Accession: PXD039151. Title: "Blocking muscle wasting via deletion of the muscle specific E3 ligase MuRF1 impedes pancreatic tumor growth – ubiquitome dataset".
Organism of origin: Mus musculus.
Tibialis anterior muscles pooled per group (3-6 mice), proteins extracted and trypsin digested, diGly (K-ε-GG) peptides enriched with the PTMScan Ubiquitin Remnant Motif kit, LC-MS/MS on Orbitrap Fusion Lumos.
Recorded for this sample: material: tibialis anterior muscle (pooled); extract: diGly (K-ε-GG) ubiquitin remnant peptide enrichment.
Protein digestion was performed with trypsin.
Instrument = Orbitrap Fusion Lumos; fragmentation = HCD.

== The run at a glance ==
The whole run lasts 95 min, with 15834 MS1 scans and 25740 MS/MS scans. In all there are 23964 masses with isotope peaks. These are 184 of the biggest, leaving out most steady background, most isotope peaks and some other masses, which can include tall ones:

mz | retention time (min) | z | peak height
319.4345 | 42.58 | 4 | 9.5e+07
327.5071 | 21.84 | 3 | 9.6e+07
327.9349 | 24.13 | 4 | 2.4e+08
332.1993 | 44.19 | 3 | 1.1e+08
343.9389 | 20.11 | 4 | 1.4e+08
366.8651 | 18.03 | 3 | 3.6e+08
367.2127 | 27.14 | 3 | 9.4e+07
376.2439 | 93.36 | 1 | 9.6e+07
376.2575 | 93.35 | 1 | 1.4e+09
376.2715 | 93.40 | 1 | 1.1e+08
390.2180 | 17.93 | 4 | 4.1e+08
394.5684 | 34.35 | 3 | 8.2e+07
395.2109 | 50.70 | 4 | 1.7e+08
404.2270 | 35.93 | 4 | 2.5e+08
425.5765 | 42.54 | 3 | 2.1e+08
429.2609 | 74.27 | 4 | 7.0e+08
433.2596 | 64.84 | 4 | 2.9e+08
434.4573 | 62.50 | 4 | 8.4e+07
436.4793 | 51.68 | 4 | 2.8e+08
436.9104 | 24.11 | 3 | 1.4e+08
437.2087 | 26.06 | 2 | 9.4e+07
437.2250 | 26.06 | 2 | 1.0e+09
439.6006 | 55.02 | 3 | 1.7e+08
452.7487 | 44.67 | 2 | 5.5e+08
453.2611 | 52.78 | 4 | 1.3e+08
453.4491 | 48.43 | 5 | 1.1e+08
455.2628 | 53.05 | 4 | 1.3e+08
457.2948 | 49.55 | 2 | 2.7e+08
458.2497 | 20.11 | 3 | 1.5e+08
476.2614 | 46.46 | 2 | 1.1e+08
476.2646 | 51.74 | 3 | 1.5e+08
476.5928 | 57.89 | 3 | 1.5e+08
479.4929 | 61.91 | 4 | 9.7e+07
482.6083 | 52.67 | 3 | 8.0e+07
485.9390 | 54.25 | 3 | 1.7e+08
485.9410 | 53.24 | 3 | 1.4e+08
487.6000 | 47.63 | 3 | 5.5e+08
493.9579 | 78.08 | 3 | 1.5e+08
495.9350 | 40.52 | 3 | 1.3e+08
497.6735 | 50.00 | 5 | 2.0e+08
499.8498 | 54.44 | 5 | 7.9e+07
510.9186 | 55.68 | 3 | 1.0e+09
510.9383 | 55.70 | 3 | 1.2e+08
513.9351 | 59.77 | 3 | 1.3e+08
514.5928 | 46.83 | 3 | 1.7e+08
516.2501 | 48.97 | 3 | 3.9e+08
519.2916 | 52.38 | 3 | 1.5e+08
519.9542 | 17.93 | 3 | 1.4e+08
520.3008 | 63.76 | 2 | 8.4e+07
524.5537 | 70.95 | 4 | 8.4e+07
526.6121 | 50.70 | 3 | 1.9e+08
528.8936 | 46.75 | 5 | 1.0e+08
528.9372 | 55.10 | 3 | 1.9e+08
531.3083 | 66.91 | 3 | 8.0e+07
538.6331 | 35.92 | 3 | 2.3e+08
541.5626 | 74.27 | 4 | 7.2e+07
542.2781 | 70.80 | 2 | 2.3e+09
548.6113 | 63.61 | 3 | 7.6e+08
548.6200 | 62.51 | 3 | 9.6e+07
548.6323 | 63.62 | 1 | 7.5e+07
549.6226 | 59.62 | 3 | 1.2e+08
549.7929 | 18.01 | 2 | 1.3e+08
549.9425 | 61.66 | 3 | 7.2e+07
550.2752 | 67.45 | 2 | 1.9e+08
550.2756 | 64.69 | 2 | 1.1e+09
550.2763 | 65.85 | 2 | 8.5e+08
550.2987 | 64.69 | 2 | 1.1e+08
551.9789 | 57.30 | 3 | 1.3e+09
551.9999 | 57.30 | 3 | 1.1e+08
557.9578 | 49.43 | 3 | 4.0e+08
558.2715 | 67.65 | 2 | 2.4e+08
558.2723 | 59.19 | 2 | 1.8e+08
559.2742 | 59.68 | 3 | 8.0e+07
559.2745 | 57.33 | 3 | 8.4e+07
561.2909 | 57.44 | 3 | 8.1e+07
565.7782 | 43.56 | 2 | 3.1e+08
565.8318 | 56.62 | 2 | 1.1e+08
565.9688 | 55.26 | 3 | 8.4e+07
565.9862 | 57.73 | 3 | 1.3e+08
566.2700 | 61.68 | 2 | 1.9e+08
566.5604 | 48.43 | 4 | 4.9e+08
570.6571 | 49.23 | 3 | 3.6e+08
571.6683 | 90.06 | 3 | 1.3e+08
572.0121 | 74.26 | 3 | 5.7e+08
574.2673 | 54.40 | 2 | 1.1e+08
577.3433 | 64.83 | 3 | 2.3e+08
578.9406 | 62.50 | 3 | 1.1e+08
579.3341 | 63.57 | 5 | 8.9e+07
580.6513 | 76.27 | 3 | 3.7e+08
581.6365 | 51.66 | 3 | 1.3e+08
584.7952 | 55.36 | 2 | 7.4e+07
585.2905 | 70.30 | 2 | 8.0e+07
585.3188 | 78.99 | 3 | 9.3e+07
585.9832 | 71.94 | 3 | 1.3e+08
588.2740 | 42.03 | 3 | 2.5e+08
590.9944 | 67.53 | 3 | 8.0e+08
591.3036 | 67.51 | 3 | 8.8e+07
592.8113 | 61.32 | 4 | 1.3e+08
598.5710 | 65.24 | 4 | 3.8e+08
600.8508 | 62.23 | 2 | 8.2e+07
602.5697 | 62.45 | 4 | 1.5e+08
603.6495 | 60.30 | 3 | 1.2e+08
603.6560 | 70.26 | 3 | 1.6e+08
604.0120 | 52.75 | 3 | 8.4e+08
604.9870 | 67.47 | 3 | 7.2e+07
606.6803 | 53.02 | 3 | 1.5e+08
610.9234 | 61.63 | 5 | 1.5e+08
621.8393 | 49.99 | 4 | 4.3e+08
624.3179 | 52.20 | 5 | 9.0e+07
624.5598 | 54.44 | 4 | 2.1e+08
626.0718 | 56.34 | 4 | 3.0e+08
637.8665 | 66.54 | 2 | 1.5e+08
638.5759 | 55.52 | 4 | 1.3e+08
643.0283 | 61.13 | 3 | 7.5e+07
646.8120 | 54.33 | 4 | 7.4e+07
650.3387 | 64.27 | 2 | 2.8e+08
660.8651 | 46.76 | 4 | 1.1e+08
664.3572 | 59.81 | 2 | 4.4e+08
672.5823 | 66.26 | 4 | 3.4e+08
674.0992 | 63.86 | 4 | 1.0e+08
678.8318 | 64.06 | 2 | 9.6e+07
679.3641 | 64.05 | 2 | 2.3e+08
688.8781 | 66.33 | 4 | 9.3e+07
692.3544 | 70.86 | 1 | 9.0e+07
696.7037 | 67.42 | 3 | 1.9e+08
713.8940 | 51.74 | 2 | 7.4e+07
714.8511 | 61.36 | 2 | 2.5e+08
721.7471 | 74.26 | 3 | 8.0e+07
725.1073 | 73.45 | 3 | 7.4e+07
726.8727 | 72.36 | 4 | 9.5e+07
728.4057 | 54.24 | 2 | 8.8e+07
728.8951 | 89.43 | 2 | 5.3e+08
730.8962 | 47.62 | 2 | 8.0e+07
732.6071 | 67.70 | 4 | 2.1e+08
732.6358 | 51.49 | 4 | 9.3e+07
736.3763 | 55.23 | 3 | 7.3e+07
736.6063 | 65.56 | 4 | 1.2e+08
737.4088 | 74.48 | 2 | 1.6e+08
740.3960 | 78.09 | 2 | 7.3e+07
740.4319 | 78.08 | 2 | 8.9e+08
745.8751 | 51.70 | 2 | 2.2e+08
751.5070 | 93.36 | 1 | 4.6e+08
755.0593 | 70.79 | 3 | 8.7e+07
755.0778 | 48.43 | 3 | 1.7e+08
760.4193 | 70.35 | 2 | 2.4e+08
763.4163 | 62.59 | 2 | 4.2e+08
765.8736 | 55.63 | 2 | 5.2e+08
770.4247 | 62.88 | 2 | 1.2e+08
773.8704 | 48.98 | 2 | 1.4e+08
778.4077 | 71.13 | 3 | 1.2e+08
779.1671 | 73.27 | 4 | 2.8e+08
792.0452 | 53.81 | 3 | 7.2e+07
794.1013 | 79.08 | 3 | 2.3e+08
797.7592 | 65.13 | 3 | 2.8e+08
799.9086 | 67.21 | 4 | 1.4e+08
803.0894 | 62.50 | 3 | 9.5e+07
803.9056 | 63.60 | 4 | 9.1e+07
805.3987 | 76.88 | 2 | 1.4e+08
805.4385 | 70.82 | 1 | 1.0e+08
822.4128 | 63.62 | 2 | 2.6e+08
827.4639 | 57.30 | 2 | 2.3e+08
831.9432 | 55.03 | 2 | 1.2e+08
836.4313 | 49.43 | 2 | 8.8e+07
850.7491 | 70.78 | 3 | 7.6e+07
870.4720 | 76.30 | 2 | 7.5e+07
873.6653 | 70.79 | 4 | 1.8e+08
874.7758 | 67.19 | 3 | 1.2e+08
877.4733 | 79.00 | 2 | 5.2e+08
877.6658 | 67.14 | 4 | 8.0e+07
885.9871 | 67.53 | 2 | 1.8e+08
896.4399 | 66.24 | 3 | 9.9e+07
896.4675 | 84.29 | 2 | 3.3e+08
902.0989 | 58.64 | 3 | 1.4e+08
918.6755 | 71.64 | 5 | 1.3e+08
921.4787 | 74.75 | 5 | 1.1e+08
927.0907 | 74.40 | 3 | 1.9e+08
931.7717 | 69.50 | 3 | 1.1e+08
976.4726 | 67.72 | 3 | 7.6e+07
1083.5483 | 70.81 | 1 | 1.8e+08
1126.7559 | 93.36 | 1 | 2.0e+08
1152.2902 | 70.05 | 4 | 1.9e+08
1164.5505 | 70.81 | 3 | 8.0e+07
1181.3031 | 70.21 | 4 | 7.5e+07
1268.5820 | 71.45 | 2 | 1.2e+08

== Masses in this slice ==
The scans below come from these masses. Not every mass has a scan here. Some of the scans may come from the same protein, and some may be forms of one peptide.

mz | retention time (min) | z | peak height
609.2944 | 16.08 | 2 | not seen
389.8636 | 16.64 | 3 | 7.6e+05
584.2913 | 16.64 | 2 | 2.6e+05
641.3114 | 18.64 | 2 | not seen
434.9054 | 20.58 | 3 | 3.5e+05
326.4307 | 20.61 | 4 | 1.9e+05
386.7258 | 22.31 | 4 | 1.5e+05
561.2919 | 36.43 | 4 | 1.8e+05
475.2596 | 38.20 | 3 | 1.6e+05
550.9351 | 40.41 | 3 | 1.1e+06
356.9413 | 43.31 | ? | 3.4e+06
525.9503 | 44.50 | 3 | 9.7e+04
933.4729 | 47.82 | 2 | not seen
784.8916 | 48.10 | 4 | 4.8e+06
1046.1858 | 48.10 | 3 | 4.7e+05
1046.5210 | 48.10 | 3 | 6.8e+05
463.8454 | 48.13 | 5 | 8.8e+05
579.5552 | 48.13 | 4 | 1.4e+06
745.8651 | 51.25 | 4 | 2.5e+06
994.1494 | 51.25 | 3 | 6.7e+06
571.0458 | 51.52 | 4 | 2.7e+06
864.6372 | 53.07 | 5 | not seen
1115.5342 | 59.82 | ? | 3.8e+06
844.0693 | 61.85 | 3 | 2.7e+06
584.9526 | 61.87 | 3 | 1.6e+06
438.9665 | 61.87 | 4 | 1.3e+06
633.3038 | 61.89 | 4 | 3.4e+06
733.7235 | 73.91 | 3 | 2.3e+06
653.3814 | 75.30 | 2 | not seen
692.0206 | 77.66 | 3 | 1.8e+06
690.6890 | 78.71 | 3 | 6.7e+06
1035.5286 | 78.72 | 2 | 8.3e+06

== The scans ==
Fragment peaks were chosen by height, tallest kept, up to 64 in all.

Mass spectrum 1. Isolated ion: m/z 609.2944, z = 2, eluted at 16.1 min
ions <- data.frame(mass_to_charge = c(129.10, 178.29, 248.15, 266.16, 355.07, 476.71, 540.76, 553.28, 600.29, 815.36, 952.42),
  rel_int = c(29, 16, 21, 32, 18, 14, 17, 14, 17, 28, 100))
Annotation: 553.28 = y4, 815.36 = y6, 952.42 = y7, 476.71 = y7++, 540.76 = y8++, 266.16 = b2, 248.15 = b2-H2O, 600.29 = precursor-H2O++
Best candidate: HKHFDQSYR 0.99

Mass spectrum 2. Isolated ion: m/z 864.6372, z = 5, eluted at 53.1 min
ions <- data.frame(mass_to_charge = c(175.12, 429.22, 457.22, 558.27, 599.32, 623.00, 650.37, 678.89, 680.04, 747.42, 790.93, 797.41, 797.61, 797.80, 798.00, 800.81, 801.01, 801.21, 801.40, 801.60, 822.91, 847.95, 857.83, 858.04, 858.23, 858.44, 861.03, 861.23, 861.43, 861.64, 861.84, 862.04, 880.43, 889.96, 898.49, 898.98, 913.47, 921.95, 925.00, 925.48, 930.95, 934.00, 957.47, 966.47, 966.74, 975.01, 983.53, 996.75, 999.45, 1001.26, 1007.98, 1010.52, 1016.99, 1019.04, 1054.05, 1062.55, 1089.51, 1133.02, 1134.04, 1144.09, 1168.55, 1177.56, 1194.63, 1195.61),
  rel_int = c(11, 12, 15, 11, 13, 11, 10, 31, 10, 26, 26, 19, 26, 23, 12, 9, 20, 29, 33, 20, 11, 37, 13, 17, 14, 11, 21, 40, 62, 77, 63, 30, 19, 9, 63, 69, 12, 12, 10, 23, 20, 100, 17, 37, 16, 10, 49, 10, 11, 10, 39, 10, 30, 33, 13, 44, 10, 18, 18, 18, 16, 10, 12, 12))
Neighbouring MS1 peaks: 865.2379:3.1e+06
Annotation: 175.12 = y1, 650.37 = y12++, 678.89 = y13++, 747.42 = y14++, 790.93 = y15++, 847.95 = y16++, 898.49 = y17++, 599.32 = y17+++, 934.00 = y18++, 623.00 = y18+++, 983.53 = y19++, 1019.04 = y20++, 1062.55 = y21++, 1144.09 = y22++, 1194.63 = y23++, 457.22 = b4, 558.27 = b5, 913.47 = b8, 822.91 = b14++, 880.43 = b15++, 930.95 = b16++, 966.47 = b17++, 1016.99 = b18++, 1177.56 = b21++, 889.96 = y17-NH3++, 925.00 = y18-H2O++, 925.48 = y18-NH3++, 975.01 = y19-NH3++, 1010.52 = y20-NH3++, 1054.05 = y21-NH3++, 921.95 = b16-H2O++, 957.47 = b17-H2O++, 1007.98 = b18-H2O++, 1089.51 = b19-H2O++, 1133.02 = b20-H2O++, 1168.55 = b21-H2O++, 429.22 = a4, 861.03 = precursor-H2O^5, 861.23 = precursor-NH3^5, 861.43 = precursor-NH3^5 isotope, 861.64 = precursor-NH3^5 2nd isotope, 861.84 = precursor-NH3^5 3rd isotope
Best candidate: YGVHTLEINRANFEDTATYSAVATNSHGQVSTNAAVVVRR 0.90

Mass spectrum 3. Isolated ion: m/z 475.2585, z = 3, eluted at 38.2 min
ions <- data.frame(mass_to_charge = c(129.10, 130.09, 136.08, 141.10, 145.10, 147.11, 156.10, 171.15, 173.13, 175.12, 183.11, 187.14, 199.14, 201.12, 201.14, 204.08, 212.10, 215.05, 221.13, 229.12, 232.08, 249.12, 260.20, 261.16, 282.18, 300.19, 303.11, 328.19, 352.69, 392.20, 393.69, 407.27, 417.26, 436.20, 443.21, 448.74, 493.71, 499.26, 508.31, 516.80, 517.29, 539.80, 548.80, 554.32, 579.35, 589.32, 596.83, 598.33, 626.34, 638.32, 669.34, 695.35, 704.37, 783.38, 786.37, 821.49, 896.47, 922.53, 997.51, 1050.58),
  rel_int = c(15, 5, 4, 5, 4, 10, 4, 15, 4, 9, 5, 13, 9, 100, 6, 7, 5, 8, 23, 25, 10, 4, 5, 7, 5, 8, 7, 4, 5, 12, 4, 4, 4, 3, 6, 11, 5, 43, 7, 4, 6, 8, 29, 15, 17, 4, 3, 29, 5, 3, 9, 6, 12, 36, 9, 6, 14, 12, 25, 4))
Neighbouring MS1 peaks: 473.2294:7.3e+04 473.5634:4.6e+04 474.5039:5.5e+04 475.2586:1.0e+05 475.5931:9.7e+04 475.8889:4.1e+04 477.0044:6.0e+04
Annotation: 175.12 = y1, 417.26 = y2, 554.32 = y3, 669.34 = y4, 783.38 = y5, 392.20 = y5++, 896.47 = y6, 448.74 = y6++, 997.51 = y7, 499.26 = y7++, 548.80 = y8++, 598.33 = y9++, 229.12 = b2, 328.19 = b3, 589.32 = y9-H2O++, 201.12 = a2, 300.19 = a3, 171.15 = VV-CO internal, 199.14 = VV internal
Best candidate: DIVVTINDHK[GG]R 0.99

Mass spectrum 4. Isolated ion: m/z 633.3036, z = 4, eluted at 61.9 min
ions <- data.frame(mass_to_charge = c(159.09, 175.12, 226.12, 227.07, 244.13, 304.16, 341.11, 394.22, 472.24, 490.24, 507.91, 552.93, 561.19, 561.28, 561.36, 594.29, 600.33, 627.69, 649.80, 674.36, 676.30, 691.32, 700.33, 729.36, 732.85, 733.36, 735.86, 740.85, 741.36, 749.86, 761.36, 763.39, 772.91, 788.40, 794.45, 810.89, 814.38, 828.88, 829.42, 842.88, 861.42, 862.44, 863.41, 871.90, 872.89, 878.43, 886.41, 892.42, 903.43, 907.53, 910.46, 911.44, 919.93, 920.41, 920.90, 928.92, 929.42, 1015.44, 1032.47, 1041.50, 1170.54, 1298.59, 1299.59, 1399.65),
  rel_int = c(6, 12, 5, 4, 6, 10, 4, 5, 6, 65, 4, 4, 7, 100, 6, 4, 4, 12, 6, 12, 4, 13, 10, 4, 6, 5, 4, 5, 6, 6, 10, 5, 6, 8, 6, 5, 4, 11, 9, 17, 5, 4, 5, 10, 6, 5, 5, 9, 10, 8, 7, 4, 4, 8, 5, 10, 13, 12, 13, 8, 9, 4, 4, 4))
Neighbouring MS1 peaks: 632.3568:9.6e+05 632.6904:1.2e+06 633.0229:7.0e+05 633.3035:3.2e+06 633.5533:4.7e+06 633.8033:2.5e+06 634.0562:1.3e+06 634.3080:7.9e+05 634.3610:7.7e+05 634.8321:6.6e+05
Annotation: 175.12 = y1, 304.16 = y2, 490.24 = y3, 561.28 = y4, 674.36 = y5, 788.40 = y6, 903.43 = y7, 1032.47 = y8, 244.13 = b2, 472.24 = b4, 600.33 = b5, 763.39 = b6, 910.46 = b7, 1041.50 = b8, 1170.54 = b9, 1298.59 = b10, 649.80 = b10++, 1399.65 = b11, 700.33 = b11++, 749.86 = b12++, 814.38 = b13++, 871.90 = b14++, 928.92 = b15++, 886.41 = y7-NH3, 1015.44 = y8-NH3, 226.12 = b2-H2O, 691.32 = b11-H2O++, 740.85 = b12-H2O++, 919.93 = b15-H2O++, 920.41 = b15-NH3++, 159.09 = imm. W, 741.36 = b12-H2O++ isotope, 1299.59 = b10 isotope
Best candidate: DKLDKYFMEQTVEDNLAWER 0.99

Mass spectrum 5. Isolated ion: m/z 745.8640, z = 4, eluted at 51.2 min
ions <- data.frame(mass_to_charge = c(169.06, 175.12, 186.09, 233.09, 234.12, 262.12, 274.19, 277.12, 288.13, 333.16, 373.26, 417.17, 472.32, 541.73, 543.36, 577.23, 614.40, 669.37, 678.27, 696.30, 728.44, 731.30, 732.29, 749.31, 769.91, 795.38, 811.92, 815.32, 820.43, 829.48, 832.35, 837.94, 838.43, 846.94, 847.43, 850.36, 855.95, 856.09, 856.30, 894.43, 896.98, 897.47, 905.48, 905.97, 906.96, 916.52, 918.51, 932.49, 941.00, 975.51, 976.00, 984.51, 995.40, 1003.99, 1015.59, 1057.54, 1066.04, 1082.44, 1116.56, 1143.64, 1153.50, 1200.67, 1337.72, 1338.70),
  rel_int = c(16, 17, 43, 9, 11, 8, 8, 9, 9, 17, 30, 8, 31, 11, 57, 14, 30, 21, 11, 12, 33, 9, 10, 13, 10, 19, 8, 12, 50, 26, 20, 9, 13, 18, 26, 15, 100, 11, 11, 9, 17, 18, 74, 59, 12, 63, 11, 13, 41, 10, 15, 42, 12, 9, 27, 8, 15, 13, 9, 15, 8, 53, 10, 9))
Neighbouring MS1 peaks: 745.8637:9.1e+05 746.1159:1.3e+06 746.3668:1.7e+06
Annotation: 175.12 = y1, 274.19 = y2, 373.26 = y3, 472.32 = y4, 543.36 = y5, 614.40 = y6, 728.44 = y7, 829.48 = y8, 916.52 = y9, 1015.59 = y10, 1143.64 = y11, 1200.67 = y12, 1337.72 = y13, 669.37 = y13++, 769.91 = y15++, 820.43 = y16++, 855.95 = y17++, 905.48 = y18++, 941.00 = y19++, 984.51 = y20++, 1066.04 = y21++, 1116.56 = y22++, 186.09 = b2, 333.16 = b3, 678.27 = b6, 749.31 = b7, 850.36 = b8, 811.92 = y16-NH3++, 846.94 = y17-H2O++, 847.43 = y17-NH3++, 896.98 = y18-NH3++, 932.49 = y19-NH3++, 975.51 = y20-H2O++, 976.00 = y20-NH3++, 1057.54 = y21-NH3++, 169.06 = b2-NH3, 731.30 = b7-H2O, 732.29 = b7-NH3, 832.35 = b8-H2O, 995.40 = b9-H2O, 1082.44 = b10-H2O, 234.12 = NF-CO internal, 262.12 = NF internal, 277.12 = FE internal
Best candidate: ANFEDTATYSAVATNSHGQVSTNAAVVVR 0.99

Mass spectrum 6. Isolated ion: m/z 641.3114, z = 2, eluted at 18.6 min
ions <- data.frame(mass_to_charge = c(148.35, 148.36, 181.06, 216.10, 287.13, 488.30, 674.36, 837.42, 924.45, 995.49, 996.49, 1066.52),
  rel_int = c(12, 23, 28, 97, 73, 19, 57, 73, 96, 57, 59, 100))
Annotation: 488.30 = y3, 674.36 = y5, 837.42 = y6, 924.45 = y7, 995.49 = y8, 1066.52 = y9, 216.10 = b2, 287.13 = b3, 996.49 = y8 isotope
Best candidate: SQAASYGEAK[GG]R 0.99

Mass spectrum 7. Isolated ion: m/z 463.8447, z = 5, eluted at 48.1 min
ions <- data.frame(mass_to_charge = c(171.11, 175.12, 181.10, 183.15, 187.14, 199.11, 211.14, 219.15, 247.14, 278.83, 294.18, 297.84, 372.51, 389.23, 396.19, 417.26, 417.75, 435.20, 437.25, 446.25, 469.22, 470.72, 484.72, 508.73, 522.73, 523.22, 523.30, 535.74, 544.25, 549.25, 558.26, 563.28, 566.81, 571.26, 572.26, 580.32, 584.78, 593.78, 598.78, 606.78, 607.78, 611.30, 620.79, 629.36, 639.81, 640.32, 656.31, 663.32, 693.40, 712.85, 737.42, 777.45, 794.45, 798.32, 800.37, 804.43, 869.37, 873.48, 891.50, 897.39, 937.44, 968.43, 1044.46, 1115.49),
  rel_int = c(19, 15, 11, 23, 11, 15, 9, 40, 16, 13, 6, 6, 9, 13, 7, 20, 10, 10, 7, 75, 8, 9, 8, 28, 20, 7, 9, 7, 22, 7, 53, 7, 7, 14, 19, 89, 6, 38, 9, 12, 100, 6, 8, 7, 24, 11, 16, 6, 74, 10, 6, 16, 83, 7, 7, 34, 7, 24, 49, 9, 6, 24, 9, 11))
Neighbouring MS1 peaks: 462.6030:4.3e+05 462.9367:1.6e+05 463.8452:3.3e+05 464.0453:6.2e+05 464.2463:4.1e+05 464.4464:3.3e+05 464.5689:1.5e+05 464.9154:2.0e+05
Annotation: 175.12 = y1, 417.26 = y2, 580.32 = y3, 693.40 = y4, 794.45 = y5, 891.50 = y6, 446.25 = y6++, 297.84 = y6+++, 247.14 = b2, 1044.46 = b9, 522.73 = b9++, 572.26 = b10++, 607.78 = b11++, 656.31 = b12++, 712.85 = b13++, 563.28 = y3-NH3, 873.48 = y6-H2O, 437.25 = y6-H2O++, 897.39 = b8-H2O, 598.78 = b11-H2O++, 219.15 = a2, 171.11 = VA internal, 181.10 = PT-H2O internal, 183.15 = PL-CO internal, 199.11 = PT internal, 211.14 = PL internal
Best candidate: VFGAHKDC[Carbamidomethyl]EVAPLPTIYK[GG]R 0.99

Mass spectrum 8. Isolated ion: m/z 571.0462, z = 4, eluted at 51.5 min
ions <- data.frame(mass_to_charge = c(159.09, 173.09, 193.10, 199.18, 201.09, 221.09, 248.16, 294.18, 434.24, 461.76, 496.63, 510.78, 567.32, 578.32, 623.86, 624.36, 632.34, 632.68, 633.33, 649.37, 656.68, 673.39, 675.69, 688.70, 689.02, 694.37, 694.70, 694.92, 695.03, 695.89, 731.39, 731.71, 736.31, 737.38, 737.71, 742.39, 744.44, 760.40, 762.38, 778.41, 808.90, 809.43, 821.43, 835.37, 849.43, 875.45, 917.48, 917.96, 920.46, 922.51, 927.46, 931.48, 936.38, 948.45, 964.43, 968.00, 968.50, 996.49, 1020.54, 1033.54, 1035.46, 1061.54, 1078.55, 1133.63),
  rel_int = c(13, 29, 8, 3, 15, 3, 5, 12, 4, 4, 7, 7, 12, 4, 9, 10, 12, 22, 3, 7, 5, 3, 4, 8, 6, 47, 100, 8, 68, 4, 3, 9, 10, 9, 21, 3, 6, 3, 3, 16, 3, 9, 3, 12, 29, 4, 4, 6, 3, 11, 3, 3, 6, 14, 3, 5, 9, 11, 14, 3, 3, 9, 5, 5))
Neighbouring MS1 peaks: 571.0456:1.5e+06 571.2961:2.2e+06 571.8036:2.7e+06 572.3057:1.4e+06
Annotation: 248.16 = y2, 434.24 = y3, 649.37 = y5, 778.41 = y6, 1020.54 = y7, 510.78 = y7++, 1133.63 = y8, 567.32 = y8++, 623.86 = y9++, 673.39 = y10++, 632.34 = y14+++, 694.37 = y15+++, 737.38 = y16+++, 201.09 = b2, 936.38 = b7, 1035.46 = b8, 760.40 = y6-H2O, 173.09 = a2, 159.09 = imm. W, 624.36 = y9++ isotope, 632.68 = y14+++ isotope, 694.70 = y15+++ isotope, 737.71 = y16+++ isotope
Best candidate: AEWYRDDVLLK[GG]ESKWTK 0.99

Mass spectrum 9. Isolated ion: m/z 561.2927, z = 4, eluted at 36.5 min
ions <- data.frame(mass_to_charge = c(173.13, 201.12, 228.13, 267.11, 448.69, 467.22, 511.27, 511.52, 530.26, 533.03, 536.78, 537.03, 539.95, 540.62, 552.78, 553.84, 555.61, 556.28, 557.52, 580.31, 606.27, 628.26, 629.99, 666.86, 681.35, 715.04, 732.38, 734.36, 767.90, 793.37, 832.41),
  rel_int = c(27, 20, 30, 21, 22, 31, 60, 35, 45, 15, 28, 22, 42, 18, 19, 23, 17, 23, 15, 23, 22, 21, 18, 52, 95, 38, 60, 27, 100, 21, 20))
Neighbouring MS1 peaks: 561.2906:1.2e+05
Annotation: 606.27 = y5, 734.36 = y6, 666.86 = y10++, 732.38 = y11++, 767.90 = y12++, 681.35 = y16+++, 511.27 = y16++++, 715.04 = y17+++, 201.12 = b2, 467.22 = b4, 580.31 = b5, 536.78 = y9-H2O++, 173.13 = a2, 267.11 = HE internal, 511.52 = y16++++ isotope
Best candidate: VTHELQAMK[GG]DKIKENSEK 0.80; else VTHELQAMKDK[GG]IKENSEK 0.15
The fragments leave the site open.

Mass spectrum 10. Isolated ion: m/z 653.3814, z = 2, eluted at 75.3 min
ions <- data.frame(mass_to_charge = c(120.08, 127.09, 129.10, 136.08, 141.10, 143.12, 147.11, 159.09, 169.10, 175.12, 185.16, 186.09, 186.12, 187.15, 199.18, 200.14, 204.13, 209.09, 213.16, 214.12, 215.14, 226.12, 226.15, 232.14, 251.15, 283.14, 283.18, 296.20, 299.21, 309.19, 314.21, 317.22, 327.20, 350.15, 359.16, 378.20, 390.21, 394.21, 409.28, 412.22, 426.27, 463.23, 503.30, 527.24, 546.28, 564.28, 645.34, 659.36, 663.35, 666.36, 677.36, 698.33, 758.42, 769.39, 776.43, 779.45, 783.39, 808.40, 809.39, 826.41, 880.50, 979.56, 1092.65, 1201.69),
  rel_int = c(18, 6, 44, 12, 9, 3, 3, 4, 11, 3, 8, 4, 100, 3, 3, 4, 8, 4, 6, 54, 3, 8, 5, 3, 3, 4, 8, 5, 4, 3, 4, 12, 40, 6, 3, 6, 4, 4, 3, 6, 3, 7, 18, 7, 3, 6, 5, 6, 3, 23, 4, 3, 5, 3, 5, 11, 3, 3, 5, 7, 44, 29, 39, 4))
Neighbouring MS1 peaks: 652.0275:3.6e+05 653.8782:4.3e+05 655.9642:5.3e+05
Annotation: 147.11 = y1, 204.13 = y2, 317.22 = y3, 503.30 = y4, 666.36 = y5, 779.45 = y6, 880.50 = y7, 979.56 = y8, 1092.65 = y9, 214.12 = b2, 327.20 = b3, 426.27 = b4, 129.10 = y1-H2O, 309.19 = b3-H2O, 186.12 = a2, 299.21 = a3, 185.16 = VL-CO internal, 187.15 = TI-CO internal, 213.16 = VL internal, 215.14 = TI internal, 296.20 = LVT-H2O internal, 314.21 = LVT internal, 350.15 = YW internal, 378.20 = TIY internal, 463.23 = IYW internal, 564.28 = TIYW internal, 136.08 = imm. Y, 159.09 = imm. W
Best candidate: NVLVTIYWLGK 0.99

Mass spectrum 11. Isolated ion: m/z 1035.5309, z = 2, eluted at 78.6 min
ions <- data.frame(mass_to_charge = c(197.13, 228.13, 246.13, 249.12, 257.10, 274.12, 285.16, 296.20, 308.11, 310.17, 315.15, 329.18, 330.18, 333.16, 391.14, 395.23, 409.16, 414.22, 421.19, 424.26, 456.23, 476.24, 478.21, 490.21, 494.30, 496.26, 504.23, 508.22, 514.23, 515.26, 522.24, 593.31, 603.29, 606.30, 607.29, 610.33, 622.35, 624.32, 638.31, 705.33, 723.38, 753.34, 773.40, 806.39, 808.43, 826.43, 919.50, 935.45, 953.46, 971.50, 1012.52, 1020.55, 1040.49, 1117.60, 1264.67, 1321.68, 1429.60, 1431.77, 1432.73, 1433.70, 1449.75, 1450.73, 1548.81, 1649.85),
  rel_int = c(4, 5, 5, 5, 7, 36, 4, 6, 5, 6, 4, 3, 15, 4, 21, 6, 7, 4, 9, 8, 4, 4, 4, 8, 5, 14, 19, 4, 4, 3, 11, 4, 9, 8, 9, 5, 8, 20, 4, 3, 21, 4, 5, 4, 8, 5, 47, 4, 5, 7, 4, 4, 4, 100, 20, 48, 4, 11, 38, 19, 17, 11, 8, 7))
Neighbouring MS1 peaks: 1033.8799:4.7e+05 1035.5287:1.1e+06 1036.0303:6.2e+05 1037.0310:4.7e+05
Annotation: 310.17 = y2, 496.26 = y3, 624.32 = y4, 723.38 = y5, 919.50 = y7, 1020.55 = y8, 1117.60 = y9, 1264.67 = y10, 1321.68 = y11, 1449.75 = y12, 1548.81 = y13, 1649.85 = y14, 274.12 = b2, 421.19 = b3, 522.24 = b4, 806.39 = b7, 953.46 = b8, 607.29 = y4-NH3, 1431.77 = y12-H2O, 1432.73 = y12-NH3, 504.23 = b4-H2O, 603.29 = b5-H2O, 935.45 = b8-H2O, 246.13 = a2, 197.13 = PV internal, 228.13 = VQ internal, 249.12 = FT internal, 285.16 = VQG internal, 296.20 = PVV internal, 308.11 = C[Carbamidomethyl]F internal, 315.15 = QW internal, 329.18 = TVQ internal, 333.16 = QGF internal, 391.14 = C[Carbamidomethyl]FT-H2O internal, 395.23 = PTPV internal, 409.16 = C[Carbamidomethyl]FT internal, 414.22 = VQW internal, 424.26 = PVVQ internal, 478.21 = QWY internal, 494.30 = PTPVV internal, 508.22 = C[Carbamidomethyl]FTV internal, 610.33 = PVVQW internal, 622.35 = PTPVVQ internal, 773.40 = PVVQWY internal
Best candidate: LC[Carbamidomethyl]FTVQGFPTPVVQWYK 0.99

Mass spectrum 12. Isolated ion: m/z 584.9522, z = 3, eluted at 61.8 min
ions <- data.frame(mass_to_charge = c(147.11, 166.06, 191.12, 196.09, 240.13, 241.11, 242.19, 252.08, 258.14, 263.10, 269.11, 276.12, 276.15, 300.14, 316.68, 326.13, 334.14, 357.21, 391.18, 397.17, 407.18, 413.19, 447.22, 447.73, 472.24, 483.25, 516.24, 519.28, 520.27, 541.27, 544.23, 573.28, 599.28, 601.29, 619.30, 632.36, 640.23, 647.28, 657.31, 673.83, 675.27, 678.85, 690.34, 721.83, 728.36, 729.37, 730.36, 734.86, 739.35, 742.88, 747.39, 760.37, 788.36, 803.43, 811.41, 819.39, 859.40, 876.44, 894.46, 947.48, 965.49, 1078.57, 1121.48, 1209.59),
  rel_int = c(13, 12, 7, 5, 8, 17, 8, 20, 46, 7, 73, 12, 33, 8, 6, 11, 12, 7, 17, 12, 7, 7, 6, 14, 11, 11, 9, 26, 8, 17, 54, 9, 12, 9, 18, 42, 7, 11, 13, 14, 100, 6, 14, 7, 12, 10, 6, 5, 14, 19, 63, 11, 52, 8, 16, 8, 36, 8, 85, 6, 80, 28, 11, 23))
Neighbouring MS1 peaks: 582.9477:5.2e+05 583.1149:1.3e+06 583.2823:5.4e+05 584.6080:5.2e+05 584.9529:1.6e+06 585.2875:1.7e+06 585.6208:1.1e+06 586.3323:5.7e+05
Annotation: 147.11 = y1, 276.15 = y2, 391.18 = y3, 519.28 = y4, 632.36 = y5, 316.68 = y5++, 747.39 = y6, 894.46 = y7, 447.73 = y7++, 965.49 = y8, 483.25 = y8++, 1078.57 = y9, 678.85 = y11++, 742.88 = y13++, 811.41 = y14++, 541.27 = y14+++, 269.11 = b2, 326.13 = b3, 397.17 = b4, 544.23 = b5, 675.27 = b6, 788.36 = b7, 859.40 = b8, 1121.48 = b10, 739.35 = b13++, 258.14 = y2-H2O, 729.37 = y6-H2O, 730.36 = y6-NH3, 876.44 = y7-H2O, 947.48 = y8-H2O, 241.11 = a2, 516.24 = a5, 647.28 = a6, 760.37 = a7, 242.19 = LK internal, 263.10 = FD internal, 334.14 = AFD internal, 357.21 = DLK internal, 407.18 = GAFM internal, 413.19 = HGAF internal, 447.22 = LAFD internal, 472.24 = DLKD internal
Best candidate: MHGAFMLAFDLKDEK 0.99

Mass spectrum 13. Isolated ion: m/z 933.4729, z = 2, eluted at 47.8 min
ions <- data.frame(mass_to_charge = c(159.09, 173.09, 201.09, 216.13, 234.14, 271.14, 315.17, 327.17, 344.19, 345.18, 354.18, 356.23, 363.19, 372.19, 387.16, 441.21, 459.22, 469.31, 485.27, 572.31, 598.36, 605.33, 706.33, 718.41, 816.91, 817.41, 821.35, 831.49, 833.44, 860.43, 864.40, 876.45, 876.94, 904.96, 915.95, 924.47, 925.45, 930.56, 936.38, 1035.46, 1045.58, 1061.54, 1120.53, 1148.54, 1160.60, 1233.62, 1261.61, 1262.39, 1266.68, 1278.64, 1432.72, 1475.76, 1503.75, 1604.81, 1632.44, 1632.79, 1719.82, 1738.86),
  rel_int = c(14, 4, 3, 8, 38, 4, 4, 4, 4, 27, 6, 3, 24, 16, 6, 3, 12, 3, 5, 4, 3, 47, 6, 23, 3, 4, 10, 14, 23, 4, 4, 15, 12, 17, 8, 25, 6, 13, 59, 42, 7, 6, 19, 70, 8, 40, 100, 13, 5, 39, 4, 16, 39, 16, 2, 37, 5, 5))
Relative to scan 8, this peptide measures about 415.22 Da lighter. The peaks in common include that scan's b2, b7 and b8. Shifted by that mass: scan 8's y5 to 234.14 (y2 here), y6 to 363.19 (y3 here), y7 to 605.33 (y4 here), y8 to 718.41 (y5 here).
Annotation: 234.14 = y2, 363.19 = y3, 605.33 = y4, 718.41 = y5, 831.49 = y6, 930.56 = y7, 1045.58 = y8, 1160.60 = y9, 833.44 = y12++, 201.09 = b2, 387.16 = b3, 706.33 = b5, 821.35 = b6, 936.38 = b7, 1035.46 = b8, 1148.54 = b9, 1261.61 = b10, 1503.75 = b11, 1632.79 = b12, 816.91 = b12++, 1719.82 = b13, 860.43 = b13++, 216.13 = y2-H2O, 345.18 = y3-H2O, 572.31 = y9-NH3++, 173.09 = a2, 1120.53 = a9, 1233.62 = a10, 1475.76 = a11, 1604.81 = a12, 924.47 = precursor-H2O++, 344.19 = K[GG]E-CO internal, 354.18 = K[GG]E-H2O internal, 356.23 = LK[GG] internal, 372.19 = K[GG]E internal, 441.21 = K[GG]ES-H2O internal, 459.22 = K[GG]ES internal, 469.31 = LLK[GG] internal, 485.27 = LK[GG]E internal, 159.09 = imm. W, 817.41 = b12++ isotope
Best candidate: AEWYRDDVLLK[GG]ESK 0.99

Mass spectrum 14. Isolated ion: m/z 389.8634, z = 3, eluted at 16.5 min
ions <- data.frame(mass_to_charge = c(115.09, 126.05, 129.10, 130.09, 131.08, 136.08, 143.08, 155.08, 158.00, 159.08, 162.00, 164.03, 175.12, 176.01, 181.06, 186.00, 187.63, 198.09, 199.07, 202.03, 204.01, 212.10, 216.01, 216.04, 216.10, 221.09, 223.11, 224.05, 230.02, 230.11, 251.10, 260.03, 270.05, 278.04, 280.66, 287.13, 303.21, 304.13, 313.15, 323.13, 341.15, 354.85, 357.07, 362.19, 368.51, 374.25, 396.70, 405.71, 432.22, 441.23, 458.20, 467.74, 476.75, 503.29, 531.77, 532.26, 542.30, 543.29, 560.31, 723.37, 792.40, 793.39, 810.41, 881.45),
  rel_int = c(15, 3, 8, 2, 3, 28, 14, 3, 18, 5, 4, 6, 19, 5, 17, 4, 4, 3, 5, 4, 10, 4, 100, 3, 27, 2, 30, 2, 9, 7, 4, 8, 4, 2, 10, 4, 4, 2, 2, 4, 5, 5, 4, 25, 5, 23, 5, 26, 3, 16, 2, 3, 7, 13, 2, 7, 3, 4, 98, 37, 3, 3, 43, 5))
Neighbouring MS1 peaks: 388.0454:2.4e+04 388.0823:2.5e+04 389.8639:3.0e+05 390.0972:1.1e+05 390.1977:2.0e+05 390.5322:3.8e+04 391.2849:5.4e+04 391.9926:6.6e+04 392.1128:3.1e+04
Relative to scan 6, the neutral mass is about 114.04 Da lighter. The peaks in common include scan 6's b2 and b3. Moved by the same mass: that scan's y3 to 374.25, y5 to 560.31, y6 to 723.37, y7 to 810.41, y8 to 881.45.
Annotation: 175.12 = y1, 303.21 = y2, 374.25 = y3, 187.63 = y3++, 503.29 = y4, 560.31 = y5, 280.66 = y5++, 723.37 = y6, 362.19 = y6++, 810.41 = y7, 405.71 = y7++, 881.45 = y8, 441.23 = y8++, 476.75 = y9++, 216.10 = b2, 287.13 = b3, 542.30 = y5-H2O, 543.29 = y5-NH3, 792.40 = y7-H2O, 793.39 = y7-NH3, 396.70 = y7-H2O++, 432.22 = y8-H2O++, 467.74 = y9-H2O++, 531.77 = y10-H2O++, 532.26 = y10-NH3++, 198.09 = b2-H2O, 199.07 = b2-NH3, 341.15 = b4-NH3, 115.09 = AA-CO internal, 131.08 = AS-CO internal, 143.08 = AA internal, 159.08 = AS internal, 212.10 = AAS-H2O internal, 221.09 = YG internal, 223.11 = SY-CO internal, 230.11 = AAS internal, 251.10 = SY internal, 136.08 = imm. Y
Best candidate: SQAASYGEAKR 0.99

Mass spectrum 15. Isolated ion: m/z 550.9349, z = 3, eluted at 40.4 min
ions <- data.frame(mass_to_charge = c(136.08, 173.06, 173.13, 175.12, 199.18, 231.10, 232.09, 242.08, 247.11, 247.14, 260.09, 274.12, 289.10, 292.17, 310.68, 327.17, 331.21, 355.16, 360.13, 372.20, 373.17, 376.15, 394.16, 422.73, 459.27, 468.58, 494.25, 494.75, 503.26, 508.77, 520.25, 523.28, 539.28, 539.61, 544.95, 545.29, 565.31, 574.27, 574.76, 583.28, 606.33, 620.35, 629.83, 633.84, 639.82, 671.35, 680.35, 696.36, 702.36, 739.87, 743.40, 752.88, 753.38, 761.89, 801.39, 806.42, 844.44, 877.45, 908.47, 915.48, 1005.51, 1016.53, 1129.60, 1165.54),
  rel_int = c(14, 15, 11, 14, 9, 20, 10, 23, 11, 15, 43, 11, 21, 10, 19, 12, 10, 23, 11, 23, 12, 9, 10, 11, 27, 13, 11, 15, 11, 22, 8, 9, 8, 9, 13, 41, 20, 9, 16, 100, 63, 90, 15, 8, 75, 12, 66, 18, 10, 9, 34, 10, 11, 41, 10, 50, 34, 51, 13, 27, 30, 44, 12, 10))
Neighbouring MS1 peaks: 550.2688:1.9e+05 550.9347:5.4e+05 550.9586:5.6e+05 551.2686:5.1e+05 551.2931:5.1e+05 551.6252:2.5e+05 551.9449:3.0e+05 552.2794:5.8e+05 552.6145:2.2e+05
Annotation: 175.12 = y1, 620.35 = y5, 310.68 = y5++, 806.42 = y7, 877.45 = y8, 1005.51 = y9, 503.26 = y9++, 1165.54 = y10, 583.28 = y10++, 639.82 = y11++, 696.36 = y12++, 739.87 = y13++, 173.06 = b2, 260.09 = b3, 373.17 = b4, 494.25 = y9-H2O++, 494.75 = y9-NH3++, 574.27 = y10-H2O++, 574.76 = y10-NH3++, 242.08 = b3-H2O, 355.16 = b4-H2O, 232.09 = a3, 274.12 = IC[Carbamidomethyl] internal, 289.10 = C[Carbamidomethyl]Q internal, 360.13 = C[Carbamidomethyl]QA internal, 136.08 = imm. Y
Best candidate: DGSLIC[Carbamidomethyl]QAGEPGKYR 0.99
Likely interfering peptide: KYTEITATHFQGVR [z=3] - 292.17 = b2, 331.21 = y3, 459.27 = y4, 606.33 = y5, 743.40 = y6, 844.44 = y7, 908.47 = b8, 915.48 = y8, 1016.53 = y9

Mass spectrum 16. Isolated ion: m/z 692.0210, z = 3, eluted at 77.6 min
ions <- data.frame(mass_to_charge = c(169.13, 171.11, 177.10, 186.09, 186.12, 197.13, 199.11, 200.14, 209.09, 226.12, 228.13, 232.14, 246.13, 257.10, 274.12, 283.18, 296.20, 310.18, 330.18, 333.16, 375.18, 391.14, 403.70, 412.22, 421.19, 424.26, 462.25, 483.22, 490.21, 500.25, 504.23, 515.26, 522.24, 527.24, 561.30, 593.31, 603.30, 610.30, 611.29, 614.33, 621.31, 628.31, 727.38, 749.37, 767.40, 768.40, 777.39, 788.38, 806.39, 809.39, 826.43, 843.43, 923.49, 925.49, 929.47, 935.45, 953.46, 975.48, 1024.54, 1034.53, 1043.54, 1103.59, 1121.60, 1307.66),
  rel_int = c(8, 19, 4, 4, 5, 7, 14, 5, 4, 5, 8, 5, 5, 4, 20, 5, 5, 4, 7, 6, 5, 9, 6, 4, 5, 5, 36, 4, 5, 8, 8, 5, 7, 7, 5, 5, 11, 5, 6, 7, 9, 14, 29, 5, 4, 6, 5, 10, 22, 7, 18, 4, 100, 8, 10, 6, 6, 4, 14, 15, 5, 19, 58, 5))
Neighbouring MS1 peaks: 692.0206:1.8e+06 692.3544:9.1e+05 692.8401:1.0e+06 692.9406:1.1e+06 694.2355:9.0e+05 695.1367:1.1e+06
Against scan 11, this peptide measures about 3.99 Da heavier. The peaks in common include scan 11's b2, b3, b4, b7, b8 and y2. Shifted by that mass: scan 11's y3 to 500.25, y4 to 628.31, y5 to 727.38, y7 to 923.49, y8 to 1024.54.
Annotation: 310.18 = y2, 500.25 = y3, 628.31 = y4, 727.38 = y5, 923.49 = y7, 462.25 = y7++, 1024.54 = y8, 1121.60 = y9, 561.30 = y9++, 274.12 = b2, 421.19 = b3, 522.24 = b4, 621.31 = b5, 749.37 = b6, 806.39 = b7, 953.46 = b8, 483.22 = y3-NH3, 610.30 = y4-H2O, 611.29 = y4-NH3, 1103.59 = y9-H2O, 1307.66 = y11-H2O, 768.40 = y13-NH3++, 504.23 = b4-H2O, 603.30 = b5-H2O, 788.38 = b7-H2O, 935.45 = b8-H2O, 246.13 = a2, 593.31 = a5, 169.13 = PV-CO internal, 171.11 = PT-CO internal, 186.09 = QG internal, 197.13 = PV internal, 199.11 = PT internal, 200.14 = VQ-CO internal, 228.13 = VQ internal, 296.20 = PVV internal, 333.16 = QGF internal, 424.26 = PVVQ internal, 614.33 = PVVQW[Trp->Kynurenin] internal, 777.39 = PVVQW[Trp->Kynurenin]Y internal
Best candidate: LC[Carbamidomethyl]FTVQGFPTPVVQW[Trp->Kynurenin]YK 0.90

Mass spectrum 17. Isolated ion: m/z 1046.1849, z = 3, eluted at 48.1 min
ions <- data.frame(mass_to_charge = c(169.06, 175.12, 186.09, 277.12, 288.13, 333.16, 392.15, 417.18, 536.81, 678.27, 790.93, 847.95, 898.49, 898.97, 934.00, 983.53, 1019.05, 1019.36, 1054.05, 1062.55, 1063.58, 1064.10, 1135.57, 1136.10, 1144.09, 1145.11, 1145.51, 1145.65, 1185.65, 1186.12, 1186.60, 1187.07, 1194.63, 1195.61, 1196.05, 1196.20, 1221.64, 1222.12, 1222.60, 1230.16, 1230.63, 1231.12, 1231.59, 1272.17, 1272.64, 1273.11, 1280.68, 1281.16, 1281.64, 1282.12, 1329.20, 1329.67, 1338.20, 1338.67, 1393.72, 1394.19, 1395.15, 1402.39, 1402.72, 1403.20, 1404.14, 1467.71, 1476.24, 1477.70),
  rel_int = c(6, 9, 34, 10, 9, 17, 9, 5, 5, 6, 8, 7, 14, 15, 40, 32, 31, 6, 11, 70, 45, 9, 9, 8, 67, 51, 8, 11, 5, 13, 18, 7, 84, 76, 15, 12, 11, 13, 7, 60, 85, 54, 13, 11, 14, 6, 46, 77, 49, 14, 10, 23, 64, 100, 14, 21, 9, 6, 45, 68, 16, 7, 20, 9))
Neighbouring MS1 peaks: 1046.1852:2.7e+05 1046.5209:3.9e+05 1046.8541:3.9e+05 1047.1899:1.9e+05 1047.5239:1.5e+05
Relative to scan 5, this peptide measures about 156.11 Da heavier. The peaks in common include that scan's b2, b3, b6 and y1. Moved by the same mass, divided by the ion's charge: that scan's y15++ to 847.95 (y16++ here), y16++ to 898.49 (y17++ here), y17++ to 934.00 (y18++ here), y18++ to 983.53 (y19++ here), y19++ to 1019.05 (y20++ here).
Annotation: 175.12 = y1, 536.81 = y10++, 790.93 = y15++, 847.95 = y16++, 898.49 = y17++, 934.00 = y18++, 983.53 = y19++, 1019.05 = y20++, 1062.55 = y21++, 1144.09 = y22++, 1194.63 = y23++, 1230.16 = y24++, 1280.68 = y25++, 1338.20 = y26++, 1402.72 = y27++, 1476.24 = y28++, 186.09 = b2, 333.16 = b3, 678.27 = b6, 1054.05 = y21-NH3++, 1135.57 = y22-NH3++, 1186.12 = y23-NH3++, 1221.64 = y24-NH3++, 1272.17 = y25-NH3++, 1329.67 = y26-NH3++, 1393.72 = y27-H2O++, 1394.19 = y27-NH3++, 1467.71 = y28-NH3++, 169.06 = b2-NH3, 1395.15 = b28-NH3++, 277.12 = FE internal, 392.15 = FED internal
Best candidate: ANFEDTATYSAVATNSHGQVSTNAAVVVRR 0.99

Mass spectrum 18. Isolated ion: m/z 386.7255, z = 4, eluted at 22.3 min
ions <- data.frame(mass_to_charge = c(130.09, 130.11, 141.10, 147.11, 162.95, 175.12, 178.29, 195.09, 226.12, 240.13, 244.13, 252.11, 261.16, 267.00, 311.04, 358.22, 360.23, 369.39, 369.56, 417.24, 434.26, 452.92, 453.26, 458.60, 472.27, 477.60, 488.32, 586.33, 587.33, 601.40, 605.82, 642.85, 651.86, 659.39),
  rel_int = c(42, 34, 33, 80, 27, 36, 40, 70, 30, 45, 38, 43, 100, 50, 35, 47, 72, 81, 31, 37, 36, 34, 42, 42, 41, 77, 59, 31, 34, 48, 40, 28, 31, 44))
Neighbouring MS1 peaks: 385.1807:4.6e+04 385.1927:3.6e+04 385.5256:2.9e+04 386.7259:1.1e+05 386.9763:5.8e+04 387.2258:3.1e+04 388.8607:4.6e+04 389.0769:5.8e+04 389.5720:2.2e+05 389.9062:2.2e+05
Annotation: 147.11 = y1, 261.16 = y2, 360.23 = y3, 488.32 = y4, 601.40 = y5, 587.33 = y9++, 651.86 = y10++, 477.60 = y11+++, 130.09 = y1-NH3, 244.13 = y2-NH3, 642.85 = y10-H2O++
Best candidate: IKENSEK[GG]IKVNK 0.85; else IK[GG]ENSEKIKVNK 0.05
The fragments leave the site open.

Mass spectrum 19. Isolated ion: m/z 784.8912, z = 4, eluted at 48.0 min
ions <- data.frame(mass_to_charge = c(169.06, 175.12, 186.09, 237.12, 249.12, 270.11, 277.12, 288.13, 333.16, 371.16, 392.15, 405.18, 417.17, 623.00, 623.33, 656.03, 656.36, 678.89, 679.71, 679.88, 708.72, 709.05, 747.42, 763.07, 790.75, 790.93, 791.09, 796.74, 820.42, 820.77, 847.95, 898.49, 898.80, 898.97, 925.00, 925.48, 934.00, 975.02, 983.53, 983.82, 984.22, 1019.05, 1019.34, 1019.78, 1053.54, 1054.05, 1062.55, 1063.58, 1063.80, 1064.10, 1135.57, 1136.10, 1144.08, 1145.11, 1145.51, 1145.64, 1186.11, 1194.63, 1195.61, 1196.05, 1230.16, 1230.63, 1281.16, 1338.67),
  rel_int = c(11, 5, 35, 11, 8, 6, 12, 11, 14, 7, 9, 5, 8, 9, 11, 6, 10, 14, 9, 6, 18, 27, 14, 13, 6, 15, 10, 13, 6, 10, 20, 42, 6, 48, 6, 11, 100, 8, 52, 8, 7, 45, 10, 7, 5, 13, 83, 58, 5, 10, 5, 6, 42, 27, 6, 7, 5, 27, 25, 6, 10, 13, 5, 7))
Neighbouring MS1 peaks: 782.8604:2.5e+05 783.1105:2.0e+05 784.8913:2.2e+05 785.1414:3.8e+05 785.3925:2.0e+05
Same neutral mass as scan 17, in a different charge state and at about the same time. Shared peaks include scan 17's y17++, y18++, y19++, y20++, y21++, y22++, y23++ and y24++.
Annotation: 175.12 = y1, 678.89 = y13++, 747.42 = y14++, 790.93 = y15++, 847.95 = y16++, 898.49 = y17++, 934.00 = y18++, 623.00 = y18+++, 983.53 = y19++, 656.03 = y19+++, 1019.05 = y20++, 679.71 = y20+++, 1062.55 = y21++, 708.72 = y21+++, 1144.08 = y22++, 763.07 = y22+++, 1194.63 = y23++, 796.74 = y23+++, 1230.16 = y24++, 820.42 = y24+++, 186.09 = b2, 333.16 = b3, 925.00 = y18-H2O++, 925.48 = y18-NH3++, 975.02 = y19-NH3++, 1054.05 = y21-NH3++, 1135.57 = y22-NH3++, 1186.11 = y23-NH3++, 169.06 = b2-NH3, 249.12 = FE-CO internal, 277.12 = FE internal, 392.15 = FED internal, 623.33 = y18+++ isotope, 656.36 = y19+++ isotope
Best candidate: ANFEDTATYSAVATNSHGQVSTNAAVVVRR 0.99

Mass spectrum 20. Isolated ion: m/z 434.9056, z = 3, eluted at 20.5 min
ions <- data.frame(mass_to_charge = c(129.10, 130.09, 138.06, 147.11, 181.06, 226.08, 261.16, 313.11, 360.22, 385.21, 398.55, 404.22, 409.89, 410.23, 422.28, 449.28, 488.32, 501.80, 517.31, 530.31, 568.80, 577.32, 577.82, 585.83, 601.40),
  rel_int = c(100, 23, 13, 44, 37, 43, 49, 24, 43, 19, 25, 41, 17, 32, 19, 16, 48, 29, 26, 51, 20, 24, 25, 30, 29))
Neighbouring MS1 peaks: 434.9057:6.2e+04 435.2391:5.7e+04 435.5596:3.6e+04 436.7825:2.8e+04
Compared with scan 18, the neutral mass is about 241.18 Da lighter. Shared peaks include scan 18's y1, y2, y3, y4 and y5.
Annotation: 147.11 = y1, 261.16 = y2, 360.22 = y3, 488.32 = y4, 601.40 = y5, 422.28 = y6++, 530.31 = y8++, 129.10 = y1-H2O, 130.09 = y1-NH3, 226.08 = b2-H2O, 313.11 = b3-H2O
Best candidate: ENSEK[GG]IKVNK 0.99

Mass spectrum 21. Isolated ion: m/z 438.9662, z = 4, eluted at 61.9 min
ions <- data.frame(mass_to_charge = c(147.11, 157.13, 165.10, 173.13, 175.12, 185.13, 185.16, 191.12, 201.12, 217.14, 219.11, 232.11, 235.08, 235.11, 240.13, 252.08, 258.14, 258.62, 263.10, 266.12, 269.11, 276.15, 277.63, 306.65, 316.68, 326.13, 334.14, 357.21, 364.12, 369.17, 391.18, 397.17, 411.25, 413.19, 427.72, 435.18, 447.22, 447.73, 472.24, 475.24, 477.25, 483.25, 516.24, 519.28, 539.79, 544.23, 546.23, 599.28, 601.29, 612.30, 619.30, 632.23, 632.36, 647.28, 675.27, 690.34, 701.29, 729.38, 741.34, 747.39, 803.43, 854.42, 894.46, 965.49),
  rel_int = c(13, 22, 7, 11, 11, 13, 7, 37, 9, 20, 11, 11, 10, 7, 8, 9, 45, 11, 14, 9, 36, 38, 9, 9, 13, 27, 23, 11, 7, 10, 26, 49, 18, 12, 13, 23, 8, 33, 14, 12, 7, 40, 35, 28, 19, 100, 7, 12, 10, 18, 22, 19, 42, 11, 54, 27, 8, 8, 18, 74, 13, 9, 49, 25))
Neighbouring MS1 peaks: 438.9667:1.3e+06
Same neutral mass as scan 12, at another charge and at about the same time. Recurring here: that scan's y4, y5, y5++, y6, y7, y7++, y8 and y8++.
Annotation: 147.11 = y1, 276.15 = y2, 391.18 = y3, 519.28 = y4, 632.36 = y5, 316.68 = y5++, 747.39 = y6, 894.46 = y7, 447.73 = y7++, 965.49 = y8, 483.25 = y8++, 539.79 = y9++, 269.11 = b2, 326.13 = b3, 397.17 = b4, 544.23 = b5, 675.27 = b6, 258.14 = y2-H2O, 729.38 = y6-H2O, 369.17 = a4, 516.24 = a5, 647.28 = a6, 157.13 = LA-CO internal, 185.13 = LA internal, 191.12 = AF-CO internal, 219.11 = AF internal, 235.11 = FD-CO internal, 263.10 = FD internal, 266.12 = HGA internal, 334.14 = AFD internal, 357.21 = DLK internal, 413.19 = HGAF internal, 447.22 = LAFD internal, 472.24 = DLKD internal
Best candidate: MHGAFMLAFDLKDEK 0.99

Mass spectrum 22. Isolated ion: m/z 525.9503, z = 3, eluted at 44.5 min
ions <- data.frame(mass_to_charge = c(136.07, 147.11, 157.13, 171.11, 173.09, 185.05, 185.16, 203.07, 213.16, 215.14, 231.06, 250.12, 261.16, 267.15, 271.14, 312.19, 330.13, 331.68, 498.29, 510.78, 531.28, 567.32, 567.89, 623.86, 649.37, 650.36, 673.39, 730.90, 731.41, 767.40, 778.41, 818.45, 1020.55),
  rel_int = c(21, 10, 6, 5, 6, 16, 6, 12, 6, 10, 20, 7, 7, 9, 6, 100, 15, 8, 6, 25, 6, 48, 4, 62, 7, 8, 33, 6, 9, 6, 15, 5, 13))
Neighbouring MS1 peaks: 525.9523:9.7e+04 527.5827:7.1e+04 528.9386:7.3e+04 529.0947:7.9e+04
Compared with scan 8, the neutral mass is about 705.33 Da lighter. The peaks in common include that scan's y5, y6, y7, y7++, y8++, y9++ and y10++. Shifted by that mass: scan 8's b7 to 231.06 (b2 here), b8 to 330.13 (b3 here).
Annotation: 147.11 = y1, 649.37 = y5, 778.41 = y6, 1020.55 = y7, 510.78 = y7++, 567.32 = y8++, 623.86 = y9++, 673.39 = y10++, 730.90 = y11++, 231.06 = b2, 330.13 = b3, 203.07 = a2, 185.16 = VL-CO internal, 213.16 = VL internal, 731.41 = y11++ isotope
Best candidate: DDVLLK[GG]ESKWTK 0.98

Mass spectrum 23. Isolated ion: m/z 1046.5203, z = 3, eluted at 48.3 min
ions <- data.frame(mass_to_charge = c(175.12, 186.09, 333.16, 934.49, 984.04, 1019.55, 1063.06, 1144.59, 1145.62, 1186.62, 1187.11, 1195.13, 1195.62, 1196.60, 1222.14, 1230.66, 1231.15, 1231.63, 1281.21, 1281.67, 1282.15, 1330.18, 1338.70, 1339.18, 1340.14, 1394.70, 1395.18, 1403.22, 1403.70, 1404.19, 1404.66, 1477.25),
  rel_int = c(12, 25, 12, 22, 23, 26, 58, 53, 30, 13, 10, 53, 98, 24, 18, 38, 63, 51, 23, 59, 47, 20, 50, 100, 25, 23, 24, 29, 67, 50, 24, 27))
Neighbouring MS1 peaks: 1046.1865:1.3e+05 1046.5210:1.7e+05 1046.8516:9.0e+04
Annotation: 175.12 = y1, 934.49 = y18++, 984.04 = y19++, 1019.55 = y20++, 1063.06 = y21++, 1144.59 = y22++, 1195.13 = y23++, 186.09 = b2, 333.16 = b3, 1404.19 = b28++, 1186.62 = y23-NH3++, 1222.14 = y24-NH3++, 1330.18 = y26-NH3++, 1394.70 = y27-NH3++, 1395.18 = b28-H2O++
Best candidate: ANFEDTATYSAVATNSHGQ[Deamidated]VSTNAAVVVRR 0.30; else ANFEDTATYSAVATNSHGQVSTN[Deamidated]AAVVVRR 0.30; else ANFEDTATYSAVATN[Deamidated]SHGQVSTNAAVVVRR 0.25
The fragments leave the site open.

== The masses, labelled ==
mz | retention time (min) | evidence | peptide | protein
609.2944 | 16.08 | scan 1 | HKHFDQSYR | Myom2
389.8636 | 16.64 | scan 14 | SQAASYGEAKR | Myom2
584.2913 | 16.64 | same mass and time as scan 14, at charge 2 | SQAASYGEAKR | Myom2
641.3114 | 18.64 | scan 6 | SQAASYGEAK[GG]R | Myom2
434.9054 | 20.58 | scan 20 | ENSEK[GG]IKVNK | Psmc3
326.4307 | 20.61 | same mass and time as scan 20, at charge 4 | ENSEK[GG]IKVNK | Psmc3
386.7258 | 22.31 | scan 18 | IKENSEK[GG]IKVNK (site uncertain) | Psmc3
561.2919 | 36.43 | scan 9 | VTHELQAMK[GG]DKIKENSEK (site uncertain) | Psmc3
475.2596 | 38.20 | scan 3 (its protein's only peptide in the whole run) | DIVVTINDHK[GG]R | Ptprc (rests on one peptide)
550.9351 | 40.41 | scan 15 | DGSLIC[Carbamidomethyl]QAGEPGKYR | Myom2
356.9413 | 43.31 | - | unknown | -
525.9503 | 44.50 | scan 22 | DDVLLK[GG]ESKWTK | Myom2
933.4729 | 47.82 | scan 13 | AEWYRDDVLLK[GG]ESK | Myom2
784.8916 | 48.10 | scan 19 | ANFEDTATYSAVATNSHGQVSTNAAVVVRR | Myom2
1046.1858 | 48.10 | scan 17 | ANFEDTATYSAVATNSHGQVSTNAAVVVRR | Myom2
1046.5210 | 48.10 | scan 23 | ANFEDTATYSAVATNSHGQ[Deamidated]VSTNAAVVVRR (only a guess) | Myom2, if the peptide is right
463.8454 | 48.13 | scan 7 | VFGAHKDC[Carbamidomethyl]EVAPLPTIYK[GG]R | Trim54
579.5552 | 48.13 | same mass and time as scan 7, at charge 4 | VFGAHKDC[Carbamidomethyl]EVAPLPTIYK[GG]R | Trim54
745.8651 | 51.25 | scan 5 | ANFEDTATYSAVATNSHGQVSTNAAVVVR | Myom2
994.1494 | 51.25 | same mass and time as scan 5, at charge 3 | ANFEDTATYSAVATNSHGQVSTNAAVVVR | Myom2
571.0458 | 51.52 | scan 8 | AEWYRDDVLLK[GG]ESKWTK | Myom2
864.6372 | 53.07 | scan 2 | YGVHTLEINRANFEDTATYSAVATNSHGQVSTNAAVVVRR | Myom2
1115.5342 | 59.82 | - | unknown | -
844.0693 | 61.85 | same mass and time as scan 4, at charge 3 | DKLDKYFMEQTVEDNLAWER | Myom2
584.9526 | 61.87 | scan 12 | MHGAFMLAFDLKDEK | Orm2
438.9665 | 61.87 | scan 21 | MHGAFMLAFDLKDEK | Orm2
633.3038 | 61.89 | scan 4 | DKLDKYFMEQTVEDNLAWER | Myom2
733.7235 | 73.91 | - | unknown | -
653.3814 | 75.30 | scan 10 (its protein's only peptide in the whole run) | NVLVTIYWLGK | Limch1 (rests on one peptide)
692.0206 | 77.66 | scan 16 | LC[Carbamidomethyl]FTVQGFPTPVVQW[Trp->Kynurenin]YK | Myom2
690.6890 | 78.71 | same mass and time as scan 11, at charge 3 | LC[Carbamidomethyl]FTVQGFPTPVVQWYK | Myom2
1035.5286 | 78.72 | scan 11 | LC[Carbamidomethyl]FTVQGFPTPVVQWYK | Myom2

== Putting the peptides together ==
- Scans 1, 2, 4, 5, 6, 8, 11, 13, 14, 15, 16, 17, 19 and 22: 11 peptides of Myomesin 2 (Myom2, Q14BI5). These scans cover residues 13-21, 91-101, 124-143, 173-204, 209-248 and 314-330 of its 1463 residues. Scan 23 may belong here too.
- Scans 9, 18 and 20: 3 peptides of 26S proteasome regulatory subunit 6A (Psmc3, O88685). These scans cover residues 65-87 of its 442 residues.